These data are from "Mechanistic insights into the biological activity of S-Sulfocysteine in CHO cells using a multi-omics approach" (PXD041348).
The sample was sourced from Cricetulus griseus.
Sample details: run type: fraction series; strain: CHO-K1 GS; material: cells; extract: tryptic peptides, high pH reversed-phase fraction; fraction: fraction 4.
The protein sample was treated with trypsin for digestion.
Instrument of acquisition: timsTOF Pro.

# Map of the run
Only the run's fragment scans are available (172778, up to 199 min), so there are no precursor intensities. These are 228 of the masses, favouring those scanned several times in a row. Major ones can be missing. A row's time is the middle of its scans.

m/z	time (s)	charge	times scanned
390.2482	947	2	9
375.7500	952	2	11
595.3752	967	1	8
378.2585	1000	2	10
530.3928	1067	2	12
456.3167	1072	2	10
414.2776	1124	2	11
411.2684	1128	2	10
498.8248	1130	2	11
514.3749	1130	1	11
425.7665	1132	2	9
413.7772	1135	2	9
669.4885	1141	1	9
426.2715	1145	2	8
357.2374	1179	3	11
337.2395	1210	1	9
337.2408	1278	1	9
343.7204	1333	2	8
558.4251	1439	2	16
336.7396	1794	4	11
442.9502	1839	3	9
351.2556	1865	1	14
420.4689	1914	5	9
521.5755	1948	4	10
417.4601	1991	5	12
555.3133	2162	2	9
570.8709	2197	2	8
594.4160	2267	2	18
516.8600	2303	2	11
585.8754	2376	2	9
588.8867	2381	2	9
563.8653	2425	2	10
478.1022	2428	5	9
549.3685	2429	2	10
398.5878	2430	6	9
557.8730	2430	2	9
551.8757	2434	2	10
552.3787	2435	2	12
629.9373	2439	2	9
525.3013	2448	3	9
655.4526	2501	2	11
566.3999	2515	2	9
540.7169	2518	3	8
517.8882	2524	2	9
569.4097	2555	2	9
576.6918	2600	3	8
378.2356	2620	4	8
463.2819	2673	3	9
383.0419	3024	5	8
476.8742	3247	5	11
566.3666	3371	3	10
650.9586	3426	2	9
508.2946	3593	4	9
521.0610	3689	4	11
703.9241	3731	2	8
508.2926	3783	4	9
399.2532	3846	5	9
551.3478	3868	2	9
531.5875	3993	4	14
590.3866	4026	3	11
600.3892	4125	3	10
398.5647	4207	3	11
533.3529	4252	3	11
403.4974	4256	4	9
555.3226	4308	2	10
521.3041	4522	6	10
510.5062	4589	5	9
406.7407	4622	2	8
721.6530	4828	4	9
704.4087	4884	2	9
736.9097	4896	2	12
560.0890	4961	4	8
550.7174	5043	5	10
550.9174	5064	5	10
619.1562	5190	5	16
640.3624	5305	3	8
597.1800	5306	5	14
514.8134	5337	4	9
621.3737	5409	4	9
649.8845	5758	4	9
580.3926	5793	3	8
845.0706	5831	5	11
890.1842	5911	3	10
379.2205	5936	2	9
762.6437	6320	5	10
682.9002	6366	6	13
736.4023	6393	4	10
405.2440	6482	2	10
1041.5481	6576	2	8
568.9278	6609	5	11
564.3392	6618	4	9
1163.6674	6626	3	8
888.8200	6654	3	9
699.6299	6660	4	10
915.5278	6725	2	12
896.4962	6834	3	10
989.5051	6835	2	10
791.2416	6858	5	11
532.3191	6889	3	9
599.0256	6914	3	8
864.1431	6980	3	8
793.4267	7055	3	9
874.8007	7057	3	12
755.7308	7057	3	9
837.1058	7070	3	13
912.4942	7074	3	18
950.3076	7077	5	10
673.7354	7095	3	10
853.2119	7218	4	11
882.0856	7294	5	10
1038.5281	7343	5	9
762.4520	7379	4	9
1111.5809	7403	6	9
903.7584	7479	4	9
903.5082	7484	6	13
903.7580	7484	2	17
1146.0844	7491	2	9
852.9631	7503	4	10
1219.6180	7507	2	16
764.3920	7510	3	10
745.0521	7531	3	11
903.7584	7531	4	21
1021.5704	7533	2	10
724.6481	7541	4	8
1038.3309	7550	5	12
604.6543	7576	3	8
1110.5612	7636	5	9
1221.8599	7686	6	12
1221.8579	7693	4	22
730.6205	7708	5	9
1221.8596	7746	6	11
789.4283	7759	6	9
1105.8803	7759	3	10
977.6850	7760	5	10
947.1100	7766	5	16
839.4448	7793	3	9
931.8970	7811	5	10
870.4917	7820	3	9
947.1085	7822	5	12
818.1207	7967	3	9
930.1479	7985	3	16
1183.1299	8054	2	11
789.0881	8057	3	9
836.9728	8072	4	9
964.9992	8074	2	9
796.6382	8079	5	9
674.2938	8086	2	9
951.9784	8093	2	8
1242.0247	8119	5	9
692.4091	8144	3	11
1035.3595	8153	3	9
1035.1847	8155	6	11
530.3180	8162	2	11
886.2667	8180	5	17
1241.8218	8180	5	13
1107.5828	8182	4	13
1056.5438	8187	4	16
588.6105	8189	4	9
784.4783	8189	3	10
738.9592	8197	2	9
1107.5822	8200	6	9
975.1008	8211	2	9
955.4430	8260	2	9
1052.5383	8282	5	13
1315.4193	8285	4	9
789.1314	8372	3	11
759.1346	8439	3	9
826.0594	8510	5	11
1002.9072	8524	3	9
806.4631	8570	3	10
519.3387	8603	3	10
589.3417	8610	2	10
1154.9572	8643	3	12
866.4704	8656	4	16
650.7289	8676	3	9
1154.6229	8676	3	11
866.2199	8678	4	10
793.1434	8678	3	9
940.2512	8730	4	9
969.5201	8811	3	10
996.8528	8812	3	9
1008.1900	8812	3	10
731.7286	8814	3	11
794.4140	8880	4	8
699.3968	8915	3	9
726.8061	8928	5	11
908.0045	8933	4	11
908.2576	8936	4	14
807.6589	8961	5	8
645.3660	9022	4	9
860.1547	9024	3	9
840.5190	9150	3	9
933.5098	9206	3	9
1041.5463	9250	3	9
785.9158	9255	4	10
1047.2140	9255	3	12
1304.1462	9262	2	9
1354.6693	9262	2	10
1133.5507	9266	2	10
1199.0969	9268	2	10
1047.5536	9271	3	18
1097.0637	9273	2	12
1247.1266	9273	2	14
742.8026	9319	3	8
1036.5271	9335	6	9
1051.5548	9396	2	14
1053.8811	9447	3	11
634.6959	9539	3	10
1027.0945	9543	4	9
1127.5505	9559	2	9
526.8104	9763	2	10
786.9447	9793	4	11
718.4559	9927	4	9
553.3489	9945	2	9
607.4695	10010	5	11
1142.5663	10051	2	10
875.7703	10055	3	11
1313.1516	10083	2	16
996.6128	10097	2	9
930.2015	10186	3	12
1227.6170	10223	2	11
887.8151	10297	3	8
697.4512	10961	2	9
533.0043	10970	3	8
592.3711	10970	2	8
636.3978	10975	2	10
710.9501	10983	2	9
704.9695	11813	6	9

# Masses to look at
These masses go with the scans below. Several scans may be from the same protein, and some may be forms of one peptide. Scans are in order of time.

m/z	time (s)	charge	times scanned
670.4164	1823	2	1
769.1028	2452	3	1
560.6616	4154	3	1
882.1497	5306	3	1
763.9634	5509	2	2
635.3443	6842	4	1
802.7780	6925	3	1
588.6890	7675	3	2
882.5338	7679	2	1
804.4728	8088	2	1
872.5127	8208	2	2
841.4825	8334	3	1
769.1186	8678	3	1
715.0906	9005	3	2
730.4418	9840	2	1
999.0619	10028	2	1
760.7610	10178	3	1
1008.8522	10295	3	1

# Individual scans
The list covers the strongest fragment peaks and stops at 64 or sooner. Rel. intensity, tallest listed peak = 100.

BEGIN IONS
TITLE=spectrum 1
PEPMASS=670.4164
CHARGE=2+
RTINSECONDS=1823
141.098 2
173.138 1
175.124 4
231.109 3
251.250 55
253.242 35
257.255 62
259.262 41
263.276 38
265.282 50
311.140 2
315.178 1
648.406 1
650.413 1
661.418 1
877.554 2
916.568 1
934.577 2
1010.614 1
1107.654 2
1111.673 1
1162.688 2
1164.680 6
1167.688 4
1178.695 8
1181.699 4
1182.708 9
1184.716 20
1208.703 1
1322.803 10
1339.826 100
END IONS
Peak annotations: y(6) (877.554), y(7) (934.577), prec-H2O(2+) (661.418), prec (1339.826)
Putative peptide: (tmtpro)-TGAAAGK(tmtpro)R - highly likely, 90%

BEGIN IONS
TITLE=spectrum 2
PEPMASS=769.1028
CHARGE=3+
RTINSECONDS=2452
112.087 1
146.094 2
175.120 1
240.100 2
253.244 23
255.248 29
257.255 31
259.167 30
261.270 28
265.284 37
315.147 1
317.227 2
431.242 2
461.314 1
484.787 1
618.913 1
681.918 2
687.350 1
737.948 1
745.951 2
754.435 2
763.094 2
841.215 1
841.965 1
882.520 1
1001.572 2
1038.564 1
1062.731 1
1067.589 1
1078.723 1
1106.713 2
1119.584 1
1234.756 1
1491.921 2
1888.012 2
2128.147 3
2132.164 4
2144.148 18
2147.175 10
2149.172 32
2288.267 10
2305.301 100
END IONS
Peak annotations: y(1) (175.120), y(3) (431.242), y(5) (687.350), y(12) (1888.012), b(4) (1106.713), b(5) (1234.756), b(6)(2+) (681.918), b(7)(2+) (745.951), a(4) (1078.723), prec-H2O(3+) (763.094), prec (2305.301), imm. R-NH3 (112.087)
Putative peptide: (tmtpro)-LK(tmtpro)QQQQQQQQQQR - highly likely, 90%

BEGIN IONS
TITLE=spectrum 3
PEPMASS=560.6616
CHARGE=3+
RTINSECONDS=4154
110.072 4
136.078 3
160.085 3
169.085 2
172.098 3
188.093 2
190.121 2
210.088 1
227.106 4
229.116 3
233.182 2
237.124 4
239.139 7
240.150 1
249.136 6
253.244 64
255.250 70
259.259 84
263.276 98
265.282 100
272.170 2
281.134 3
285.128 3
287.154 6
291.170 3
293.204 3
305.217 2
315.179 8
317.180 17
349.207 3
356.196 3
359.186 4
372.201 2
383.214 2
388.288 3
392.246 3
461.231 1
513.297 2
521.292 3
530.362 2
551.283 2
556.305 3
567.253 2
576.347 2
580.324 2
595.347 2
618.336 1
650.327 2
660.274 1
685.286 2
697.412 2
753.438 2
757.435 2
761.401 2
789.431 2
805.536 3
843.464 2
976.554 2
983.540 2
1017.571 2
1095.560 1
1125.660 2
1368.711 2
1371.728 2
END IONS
Peak annotations: y(2) (272.170), y(4) (805.536), b(1) (392.246), b(2) (521.292), b(3) (618.336), b(8)(2+) (753.438), tag ion (305.217)
Putative peptide: (tmtpro)-SEPWATK(tmtpro)PR - about even, 45%

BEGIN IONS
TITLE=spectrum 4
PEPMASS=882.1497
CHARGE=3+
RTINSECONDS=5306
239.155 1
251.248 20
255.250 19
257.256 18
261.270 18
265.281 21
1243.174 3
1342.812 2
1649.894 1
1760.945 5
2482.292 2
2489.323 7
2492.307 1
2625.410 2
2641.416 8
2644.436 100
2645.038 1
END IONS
Peak annotations: y(6) (1342.812), prec (2644.436)
Putative peptide: (tmtpro)-AAGFSSSTTSTSWEGK(tmtpro)K(tmtpro) - about even, 60%

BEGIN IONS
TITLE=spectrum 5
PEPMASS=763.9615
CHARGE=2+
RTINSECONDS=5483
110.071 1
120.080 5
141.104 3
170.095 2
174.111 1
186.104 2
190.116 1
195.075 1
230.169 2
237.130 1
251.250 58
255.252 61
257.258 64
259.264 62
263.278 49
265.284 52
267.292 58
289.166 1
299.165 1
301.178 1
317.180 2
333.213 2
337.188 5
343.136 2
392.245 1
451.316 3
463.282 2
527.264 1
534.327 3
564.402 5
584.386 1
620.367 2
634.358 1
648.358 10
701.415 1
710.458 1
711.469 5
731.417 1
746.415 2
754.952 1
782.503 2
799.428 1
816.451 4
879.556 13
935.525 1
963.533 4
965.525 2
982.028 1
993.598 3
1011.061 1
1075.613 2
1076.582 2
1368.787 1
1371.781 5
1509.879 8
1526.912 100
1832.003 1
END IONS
Peak annotations: y(1) (451.316), y(2) (564.402), y(3) (711.469), y(4) (782.503), y(5) (879.556), y(6) (993.598), b(1) (392.245), b(2) (463.282), b(3) (534.327), b(4) (648.358), b(6) (816.451), b(7) (963.533), b(6)-NH3 (799.428), a(4) (620.367), a(7) (935.525), prec-H2O(2+) (754.952), prec (1526.912), imm. F (120.080)
Putative peptide: (tmtpro)-SAANPAFLK(tmtpro) - highly likely, 90%

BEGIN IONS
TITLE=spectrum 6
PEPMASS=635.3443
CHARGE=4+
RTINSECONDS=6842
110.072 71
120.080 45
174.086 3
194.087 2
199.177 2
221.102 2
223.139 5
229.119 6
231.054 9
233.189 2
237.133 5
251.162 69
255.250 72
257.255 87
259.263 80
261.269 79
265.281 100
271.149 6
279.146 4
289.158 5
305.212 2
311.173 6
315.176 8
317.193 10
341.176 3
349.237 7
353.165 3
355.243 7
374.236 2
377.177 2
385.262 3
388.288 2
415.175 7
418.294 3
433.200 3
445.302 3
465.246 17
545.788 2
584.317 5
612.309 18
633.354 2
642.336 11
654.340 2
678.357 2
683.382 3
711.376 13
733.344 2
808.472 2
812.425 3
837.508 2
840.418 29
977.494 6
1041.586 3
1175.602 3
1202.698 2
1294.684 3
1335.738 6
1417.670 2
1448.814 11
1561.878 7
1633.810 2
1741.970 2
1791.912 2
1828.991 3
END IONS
Peak annotations: y(5) (642.336), y(8) (1335.738), y(9) (1448.814), y(10) (1561.878), b(1) (465.246), b(2) (612.309), b(3) (711.376), b(4) (840.418), b(5) (977.494), b(6)(2+) (545.788), y(3)-NH3 (415.175), a(2) (584.317), a(3) (683.382), a(4) (812.425), imm. H (110.072), imm. F (120.080), tag ion (305.212)
Putative peptide: (tmtpro)-C(cam)FVEHILC(cam)TK(tmtpro)PLPC(cam)R - almost certain, 99%

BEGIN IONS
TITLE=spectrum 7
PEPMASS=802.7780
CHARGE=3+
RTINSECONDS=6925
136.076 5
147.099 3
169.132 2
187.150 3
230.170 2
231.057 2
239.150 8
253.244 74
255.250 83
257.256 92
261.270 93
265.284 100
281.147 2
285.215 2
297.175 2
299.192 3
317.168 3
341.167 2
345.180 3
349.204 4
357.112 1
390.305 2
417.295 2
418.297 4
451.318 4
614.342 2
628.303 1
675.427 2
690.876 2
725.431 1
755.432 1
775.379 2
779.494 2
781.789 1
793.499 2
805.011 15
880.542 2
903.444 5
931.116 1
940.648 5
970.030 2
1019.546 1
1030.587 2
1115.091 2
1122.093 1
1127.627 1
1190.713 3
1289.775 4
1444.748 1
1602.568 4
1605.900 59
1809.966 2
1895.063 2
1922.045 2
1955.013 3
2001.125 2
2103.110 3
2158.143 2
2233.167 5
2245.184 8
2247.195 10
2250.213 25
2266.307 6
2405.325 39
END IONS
Peak annotations: y(1) (451.318), y(3) (940.648), y(6) (1289.775), y(11)(2+) (970.030), b(2) (628.303), b(3) (775.379), b(4) (903.444), y(11)-NH3 (1922.045), imm. Y (136.076)
Putative peptide: (tmtpro)-YC(cam)FQITSFDGK(tmtpro)K(tmtpro) - highly likely, 90%

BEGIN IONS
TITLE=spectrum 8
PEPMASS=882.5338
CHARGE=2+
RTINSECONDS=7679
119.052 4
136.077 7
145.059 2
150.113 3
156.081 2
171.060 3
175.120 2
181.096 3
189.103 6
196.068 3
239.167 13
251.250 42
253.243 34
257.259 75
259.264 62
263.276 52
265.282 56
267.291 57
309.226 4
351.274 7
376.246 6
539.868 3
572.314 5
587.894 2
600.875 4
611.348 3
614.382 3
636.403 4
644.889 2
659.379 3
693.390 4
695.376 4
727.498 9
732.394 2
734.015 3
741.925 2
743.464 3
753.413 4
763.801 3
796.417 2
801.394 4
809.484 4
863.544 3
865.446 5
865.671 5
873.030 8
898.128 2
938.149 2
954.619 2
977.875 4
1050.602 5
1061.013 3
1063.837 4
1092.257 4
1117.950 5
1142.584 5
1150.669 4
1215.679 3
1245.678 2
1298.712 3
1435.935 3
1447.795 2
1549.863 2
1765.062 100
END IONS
Peak annotations: y(2) (614.382), b(1) (376.246), b(3) (636.403), b(9) (1150.669), imm. Y (136.077)
Putative peptide: (tmtpro)-ALFSSGAVLYK(tmtpro) - highly likely, 85%

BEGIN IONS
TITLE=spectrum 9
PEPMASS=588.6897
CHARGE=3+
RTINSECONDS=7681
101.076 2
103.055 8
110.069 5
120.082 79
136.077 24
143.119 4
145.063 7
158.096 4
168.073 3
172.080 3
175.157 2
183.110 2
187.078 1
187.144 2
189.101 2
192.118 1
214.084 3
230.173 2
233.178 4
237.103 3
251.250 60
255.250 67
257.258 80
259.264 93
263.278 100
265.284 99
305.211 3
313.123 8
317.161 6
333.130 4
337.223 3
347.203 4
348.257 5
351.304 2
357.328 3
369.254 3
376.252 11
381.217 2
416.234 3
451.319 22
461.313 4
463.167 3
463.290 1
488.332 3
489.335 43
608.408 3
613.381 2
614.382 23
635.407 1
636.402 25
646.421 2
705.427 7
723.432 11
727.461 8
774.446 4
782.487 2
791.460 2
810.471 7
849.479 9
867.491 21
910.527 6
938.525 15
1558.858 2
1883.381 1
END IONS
The same neutral mass as scan 8, in a different charge state and at about the same time. Shared peaks include scan 8's b(1), b(3) and y(2).
Peak annotations: y(1) (451.319), y(2) (614.382), y(3) (727.461), b(1) (376.252), b(2) (489.335), b(3) (636.402), b(4) (723.432), b(5) (810.471), b(6) (867.491), b(7) (938.525), b(4)-H2O (705.427), b(6)-H2O (849.479), a(1) (348.257), a(3) (608.408), a(7) (910.527), imm. F (120.082), imm. Y (136.077)
Putative peptide: (tmtpro)-ALFSSGAVLYK(tmtpro) - almost certain, 99%

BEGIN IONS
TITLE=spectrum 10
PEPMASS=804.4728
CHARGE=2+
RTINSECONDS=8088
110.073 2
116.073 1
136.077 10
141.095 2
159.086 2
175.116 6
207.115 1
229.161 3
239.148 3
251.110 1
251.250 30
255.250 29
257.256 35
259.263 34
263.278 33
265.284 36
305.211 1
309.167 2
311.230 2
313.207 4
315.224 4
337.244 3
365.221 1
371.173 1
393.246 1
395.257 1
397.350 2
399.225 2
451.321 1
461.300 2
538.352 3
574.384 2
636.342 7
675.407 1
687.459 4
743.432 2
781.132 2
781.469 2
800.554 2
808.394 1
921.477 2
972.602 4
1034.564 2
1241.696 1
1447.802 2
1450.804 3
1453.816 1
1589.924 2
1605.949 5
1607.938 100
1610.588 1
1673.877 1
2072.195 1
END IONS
Peak annotations: y(1) (175.116), y(5) (636.342), y(7) (808.394), y(8) (921.477), y(9) (1034.564), b(2) (461.300), b(3) (574.384), b(4) (687.459), b(5) (800.554), b(7) (972.602), prec (1607.938), imm. Y (136.077), tag ion (305.211)
Putative peptide: (tmtpro)-GVLLLGDAYNLR - highly likely, 90%

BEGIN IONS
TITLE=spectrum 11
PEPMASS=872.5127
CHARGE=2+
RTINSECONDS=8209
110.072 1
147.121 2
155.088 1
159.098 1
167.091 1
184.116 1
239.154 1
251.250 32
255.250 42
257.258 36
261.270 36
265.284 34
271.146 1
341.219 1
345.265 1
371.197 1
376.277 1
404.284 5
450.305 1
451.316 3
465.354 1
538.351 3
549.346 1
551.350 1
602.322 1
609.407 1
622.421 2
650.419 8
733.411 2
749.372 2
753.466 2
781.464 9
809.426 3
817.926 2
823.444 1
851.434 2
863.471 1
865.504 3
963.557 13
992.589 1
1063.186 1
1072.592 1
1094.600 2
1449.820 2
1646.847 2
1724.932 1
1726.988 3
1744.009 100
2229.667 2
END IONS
Peak annotations: y(1) (451.316), y(6) (963.557), y(7) (1094.600), b(1) (404.284), b(2) (551.350), b(3) (650.419), b(4) (781.464), a(3) (622.421), a(4) (753.466), prec (1744.009)
Putative peptide: (tmtpro)-VFVMPNGMLK(tmtpro) - highly likely, 90%

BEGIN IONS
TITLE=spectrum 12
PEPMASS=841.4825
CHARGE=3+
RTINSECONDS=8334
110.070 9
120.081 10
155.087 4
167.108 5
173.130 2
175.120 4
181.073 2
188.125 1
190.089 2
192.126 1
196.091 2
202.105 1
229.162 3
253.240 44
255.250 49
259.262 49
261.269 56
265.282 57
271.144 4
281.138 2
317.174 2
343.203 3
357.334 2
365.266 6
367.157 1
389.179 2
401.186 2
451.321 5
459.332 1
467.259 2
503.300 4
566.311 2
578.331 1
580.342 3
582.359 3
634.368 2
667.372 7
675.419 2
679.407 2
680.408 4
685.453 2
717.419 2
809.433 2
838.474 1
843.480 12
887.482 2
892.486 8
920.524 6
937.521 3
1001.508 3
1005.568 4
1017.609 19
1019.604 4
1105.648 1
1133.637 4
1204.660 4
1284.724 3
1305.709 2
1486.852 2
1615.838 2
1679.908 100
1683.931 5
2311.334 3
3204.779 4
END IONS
Peak annotations: y(1) (451.321), y(2) (582.359), y(6) (1017.609), b(2) (580.342), b(3) (667.372), b(5) (892.486), b(6) (1005.568), b(7) (1133.637), b(8) (1204.660), b(9) (1305.709), imm. F (120.081)
Putative peptide: (tmtpro)-FQSPQIQATLSPPLQMK(tmtpro) - highly likely, 90%

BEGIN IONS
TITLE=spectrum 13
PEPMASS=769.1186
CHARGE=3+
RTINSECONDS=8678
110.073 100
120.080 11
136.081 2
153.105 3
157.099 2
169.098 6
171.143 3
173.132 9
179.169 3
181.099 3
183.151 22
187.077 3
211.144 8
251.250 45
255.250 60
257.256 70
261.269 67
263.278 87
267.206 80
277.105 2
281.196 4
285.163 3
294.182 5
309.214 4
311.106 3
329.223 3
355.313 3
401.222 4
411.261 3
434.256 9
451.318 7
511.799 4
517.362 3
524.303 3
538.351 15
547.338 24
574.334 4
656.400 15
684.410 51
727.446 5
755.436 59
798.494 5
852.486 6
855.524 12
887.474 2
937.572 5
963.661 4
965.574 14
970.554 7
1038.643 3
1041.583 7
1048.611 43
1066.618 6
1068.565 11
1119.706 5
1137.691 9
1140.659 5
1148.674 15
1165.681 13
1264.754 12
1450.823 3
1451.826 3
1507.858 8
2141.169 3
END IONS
Peak annotations: y(1) (451.318), y(2) (538.351), y(4) (798.494), y(5) (855.524), y(6) (970.554), y(7) (1041.583), y(8) (1140.659), b(1) (434.256), b(2) (547.338), b(3) (684.410), b(4) (755.436), b(5) (852.486), b(6) (965.574), b(7) (1066.618), b(8) (1165.681), b(9) (1264.754), b(11) (1450.823), b(12) (1507.858), b(7)-H2O (1048.611), b(8)-H2O(2+) (574.334), a(3) (656.400), a(6) (937.572), a(8) (1137.691), internal-AP (169.098), internal-PL (211.144), internal-PLTV (411.261), imm. H (110.073), imm. F (120.080), b(11) isotope (1451.826)
Putative peptide: (tmtpro)-ELHAPLTVVADGLFSK(tmtpro) - almost certain, 99%

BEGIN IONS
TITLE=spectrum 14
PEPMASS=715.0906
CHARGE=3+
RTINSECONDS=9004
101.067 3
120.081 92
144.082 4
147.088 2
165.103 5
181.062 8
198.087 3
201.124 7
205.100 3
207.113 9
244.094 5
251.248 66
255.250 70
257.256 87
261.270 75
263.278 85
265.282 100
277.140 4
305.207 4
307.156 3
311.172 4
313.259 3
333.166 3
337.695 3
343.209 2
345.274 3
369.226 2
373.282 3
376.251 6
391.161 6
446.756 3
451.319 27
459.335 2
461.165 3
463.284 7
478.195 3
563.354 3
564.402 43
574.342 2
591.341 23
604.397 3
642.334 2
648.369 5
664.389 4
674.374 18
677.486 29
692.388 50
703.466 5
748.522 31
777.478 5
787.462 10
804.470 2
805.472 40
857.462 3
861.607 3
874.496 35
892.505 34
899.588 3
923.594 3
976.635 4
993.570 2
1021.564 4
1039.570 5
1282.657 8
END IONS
Peak annotations: y(1) (451.319), y(2) (564.402), y(3) (677.486), y(4) (748.522), y(5) (861.607), y(6) (976.635), b(1) (376.251), b(2) (463.284), b(3) (591.341), b(4) (692.388), b(5) (805.472), b(6) (892.505), b(7) (1039.570), b(9) (1282.657), b(4)-H2O (674.374), b(5)-H2O (787.462), b(6)-H2O (874.496), b(7)-H2O (1021.564), a(4) (664.389), a(5) (777.478), internal-LS (201.124), internal-QD (244.094), internal-FQD (391.161), internal-SFQD (478.195), imm. F (120.081)
Putative peptide: (tmtpro)-ASQTLSFQDIALLK(tmtpro) - almost certain, 99%

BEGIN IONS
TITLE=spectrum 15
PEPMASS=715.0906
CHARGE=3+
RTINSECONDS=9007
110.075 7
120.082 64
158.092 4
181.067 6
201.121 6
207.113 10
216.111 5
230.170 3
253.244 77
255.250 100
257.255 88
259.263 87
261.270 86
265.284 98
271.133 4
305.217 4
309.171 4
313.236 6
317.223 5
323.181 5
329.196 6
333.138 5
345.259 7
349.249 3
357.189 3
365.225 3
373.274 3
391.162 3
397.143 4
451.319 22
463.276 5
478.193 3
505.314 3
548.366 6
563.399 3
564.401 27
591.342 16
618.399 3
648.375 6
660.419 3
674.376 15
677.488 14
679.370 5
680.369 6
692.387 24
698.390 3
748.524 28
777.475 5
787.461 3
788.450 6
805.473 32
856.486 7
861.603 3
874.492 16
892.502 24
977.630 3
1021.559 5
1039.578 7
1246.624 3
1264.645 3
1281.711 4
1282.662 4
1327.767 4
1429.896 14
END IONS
The same precursor as scan 14 and at about the same time. Recurring here: scan 14's b(6), b(7), b(9), y(1), y(2), y(3), y(4) and y(5).
Peak annotations: y(1) (451.319), y(2) (564.401), y(3) (677.488), y(4) (748.524), y(5) (861.603), b(2) (463.276), b(3) (591.342), b(4) (692.387), b(5) (805.473), b(6) (892.502), b(7) (1039.578), b(9) (1282.662), b(4)-H2O (674.376), b(5)-H2O (787.461), b(5)-NH3 (788.450), b(6)-H2O (874.492), b(7)-H2O (1021.559), b(9)-H2O (1264.645), a(5) (777.475), internal-FQD (391.162), internal-SFQD (478.193), imm. F (120.082)
Putative peptide: (tmtpro)-ASQTLSFQDIALLK(tmtpro) - almost certain, 99%

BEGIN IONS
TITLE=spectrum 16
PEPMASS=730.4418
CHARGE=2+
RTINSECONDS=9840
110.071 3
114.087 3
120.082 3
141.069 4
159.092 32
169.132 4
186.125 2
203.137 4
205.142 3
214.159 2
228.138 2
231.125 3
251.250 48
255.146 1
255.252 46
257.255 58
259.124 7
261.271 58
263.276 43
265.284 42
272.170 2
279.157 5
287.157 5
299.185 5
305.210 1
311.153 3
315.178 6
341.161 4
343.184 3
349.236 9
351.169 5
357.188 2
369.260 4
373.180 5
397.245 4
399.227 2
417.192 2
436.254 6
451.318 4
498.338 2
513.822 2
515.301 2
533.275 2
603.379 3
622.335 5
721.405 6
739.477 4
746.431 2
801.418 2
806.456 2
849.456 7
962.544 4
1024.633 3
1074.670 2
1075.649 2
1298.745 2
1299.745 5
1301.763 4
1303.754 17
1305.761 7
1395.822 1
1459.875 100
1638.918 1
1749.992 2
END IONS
Peak annotations: y(2) (272.170), y(4) (498.338), y(6) (739.477), y(8) (1024.633), b(1) (436.254), b(2) (622.335), b(3) (721.405), b(4) (849.456), b(5) (962.544), b(6) (1075.649), y(2)-NH3 (255.146), prec (1459.875), imm. W (159.092)
Putative peptide: (tmtpro)-MWVQLLIPR - highly likely, 90%

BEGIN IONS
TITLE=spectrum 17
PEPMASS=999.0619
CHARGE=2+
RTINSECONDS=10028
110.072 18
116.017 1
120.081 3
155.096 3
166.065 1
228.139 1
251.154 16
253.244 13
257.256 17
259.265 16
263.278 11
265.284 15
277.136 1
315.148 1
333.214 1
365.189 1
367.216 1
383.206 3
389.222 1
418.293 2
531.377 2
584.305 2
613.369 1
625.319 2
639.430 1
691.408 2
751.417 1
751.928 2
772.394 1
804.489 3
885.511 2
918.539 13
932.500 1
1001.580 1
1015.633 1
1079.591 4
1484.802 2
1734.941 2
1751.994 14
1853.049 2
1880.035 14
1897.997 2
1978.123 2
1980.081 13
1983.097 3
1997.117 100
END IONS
Peak annotations: y(3) (383.206), y(5) (625.319), y(6) (772.394), y(9) (1079.591), b(1) (418.293), b(2) (531.377), b(3) (691.408), b(4) (804.489), b(5) (918.539), b(12) (1751.994), b(13) (1880.035), y(3)-H2O (365.189), b(10)-NH3 (1484.802), b(12)-NH3 (1734.941), prec (1997.117), internal-PPLFE (584.305), imm. H (110.072), imm. F (120.081)
Putative peptide: (tmtpro)-LLC(cam)INPPLFEIHQV - almost certain, 99%

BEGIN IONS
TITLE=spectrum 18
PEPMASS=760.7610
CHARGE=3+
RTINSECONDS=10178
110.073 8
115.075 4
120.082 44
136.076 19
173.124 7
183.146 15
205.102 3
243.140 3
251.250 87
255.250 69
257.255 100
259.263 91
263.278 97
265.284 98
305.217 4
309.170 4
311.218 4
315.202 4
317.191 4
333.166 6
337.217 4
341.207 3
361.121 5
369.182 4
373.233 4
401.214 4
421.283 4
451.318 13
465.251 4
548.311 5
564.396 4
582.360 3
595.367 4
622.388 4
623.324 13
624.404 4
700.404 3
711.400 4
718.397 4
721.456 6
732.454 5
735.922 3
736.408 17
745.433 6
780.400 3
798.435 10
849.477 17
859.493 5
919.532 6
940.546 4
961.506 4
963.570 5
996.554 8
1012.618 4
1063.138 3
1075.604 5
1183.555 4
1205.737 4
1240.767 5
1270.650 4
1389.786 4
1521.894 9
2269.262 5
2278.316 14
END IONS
Peak annotations: y(1) (451.318), y(2) (582.360), y(3) (711.400), y(4) (798.435), y(5) (961.506), b(3) (623.324), b(4) (736.408), b(5) (849.477), b(6) (996.554), b(4)-H2O (718.397), b(7)-H2O (1075.604), imm. F (120.082), imm. Y (136.076), tag ion (305.217)
Putative peptide: (tmtpro)-AC(cam)SIIFPLIYSEMK(tmtpro) - almost certain, 99%

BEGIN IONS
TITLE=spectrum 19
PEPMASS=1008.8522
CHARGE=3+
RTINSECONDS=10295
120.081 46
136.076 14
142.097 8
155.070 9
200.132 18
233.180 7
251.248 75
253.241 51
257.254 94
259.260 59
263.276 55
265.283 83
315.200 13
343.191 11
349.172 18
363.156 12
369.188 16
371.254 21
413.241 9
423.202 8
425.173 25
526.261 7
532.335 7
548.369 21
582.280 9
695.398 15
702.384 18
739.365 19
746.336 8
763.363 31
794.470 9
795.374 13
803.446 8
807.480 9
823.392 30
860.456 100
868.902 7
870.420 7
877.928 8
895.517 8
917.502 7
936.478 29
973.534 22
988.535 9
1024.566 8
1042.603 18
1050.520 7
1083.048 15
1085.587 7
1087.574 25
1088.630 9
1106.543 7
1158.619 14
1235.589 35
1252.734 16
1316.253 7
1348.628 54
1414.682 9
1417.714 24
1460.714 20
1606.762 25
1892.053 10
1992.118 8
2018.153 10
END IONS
Peak annotations: y(6) (702.384), y(7) (803.446), y(8) (860.456), y(9) (973.534), y(10) (1087.574), y(11) (1158.619), b(5) (823.392), b(6) (936.478), b(7) (1050.520), b(9) (1235.589), b(12) (1606.762), y(6)-NH3(2+) (343.191), b(11)-NH3 (1460.714), imm. F (120.081)
Putative peptide: (tmtpro)-MGSENLNGQLEEFLANIGTSVQNVR - highly likely, 90%

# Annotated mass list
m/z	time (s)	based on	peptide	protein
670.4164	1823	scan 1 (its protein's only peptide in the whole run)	(tmtpro)-TGAAAGK(tmtpro)R	Histone H1.3 (A0A9J7JEG9) (rests on one peptide)
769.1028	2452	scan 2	(tmtpro)-LK(tmtpro)QQQQQQQQQQR	DHX29
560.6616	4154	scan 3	(tmtpro)-SEPWATK(tmtpro)PR (only a guess)	Sqle, if the peptide is right
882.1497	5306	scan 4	(tmtpro)-AAGFSSSTTSTSWEGK(tmtpro)K(tmtpro) (uncertain)	DHX29, if the peptide is right
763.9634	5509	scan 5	(tmtpro)-SAANPAFLK(tmtpro)	Nup88
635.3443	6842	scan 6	(tmtpro)-C(cam)FVEHILC(cam)TK(tmtpro)PLPC(cam)R	Nup88
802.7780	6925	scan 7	(tmtpro)-YC(cam)FQITSFDGK(tmtpro)K(tmtpro)	Appl1
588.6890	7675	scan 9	(tmtpro)-ALFSSGAVLYK(tmtpro)	Sqle
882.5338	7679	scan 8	(tmtpro)-ALFSSGAVLYK(tmtpro)	Sqle
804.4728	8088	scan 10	(tmtpro)-GVLLLGDAYNLR	Sqle
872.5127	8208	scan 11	(tmtpro)-VFVMPNGMLK(tmtpro)	Psme3
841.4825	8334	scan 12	(tmtpro)-FQSPQIQATLSPPLQMK(tmtpro)	DHX29
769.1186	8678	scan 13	(tmtpro)-ELHAPLTVVADGLFSK(tmtpro)	Sqle
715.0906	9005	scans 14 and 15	(tmtpro)-ASQTLSFQDIALLK(tmtpro)	DHX29
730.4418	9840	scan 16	(tmtpro)-MWVQLLIPR	Psme3
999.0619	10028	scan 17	(tmtpro)-LLC(cam)INPPLFEIHQV	Nup88
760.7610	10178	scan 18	(tmtpro)-AC(cam)SIIFPLIYSEMK(tmtpro)	Sqle
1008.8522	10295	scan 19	(tmtpro)-MGSENLNGQLEEFLANIGTSVQNVR	Appl1

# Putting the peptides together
- Scans 2, 12, 14 and 15: 3 peptides of ATP-dependent RNA helicase DHX29 (DHX29, G3HHX8). These scans cover residues 187-203, 496-508 and 1203-1216 of its 1371 residues. Scan 4 may belong here too.
- Scans 5, 6 and 17: 3 peptides of Nuclear pore complex protein Nup88 isoform X2 (Nup88, A0A8C2QGG9). These scans cover residues 108-121, 454-468 and 547-555 of its 748 residues.
- Scans 7 and 19: 2 peptides of DCC-interacting protein 13-alpha (Appl1, A0A8C2QIU3). These scans cover residues 215-239 and 342-353 of its 709 residues.
- Scans 8, 9, 10, 13 and 18: 4 peptides of Squalene monooxygenase (Sqle, A0A8C2LVW3). These scans cover residues 277-292, 404-415 and 548-572 of its 576 residues. Scan 3 may belong here too.
- Scans 11 and 16: 2 peptides of Proteasome activator complex subunit 3 (Psme3, G3HLZ2). These scans cover residues 101-110 and 138-146 of its 254 residues.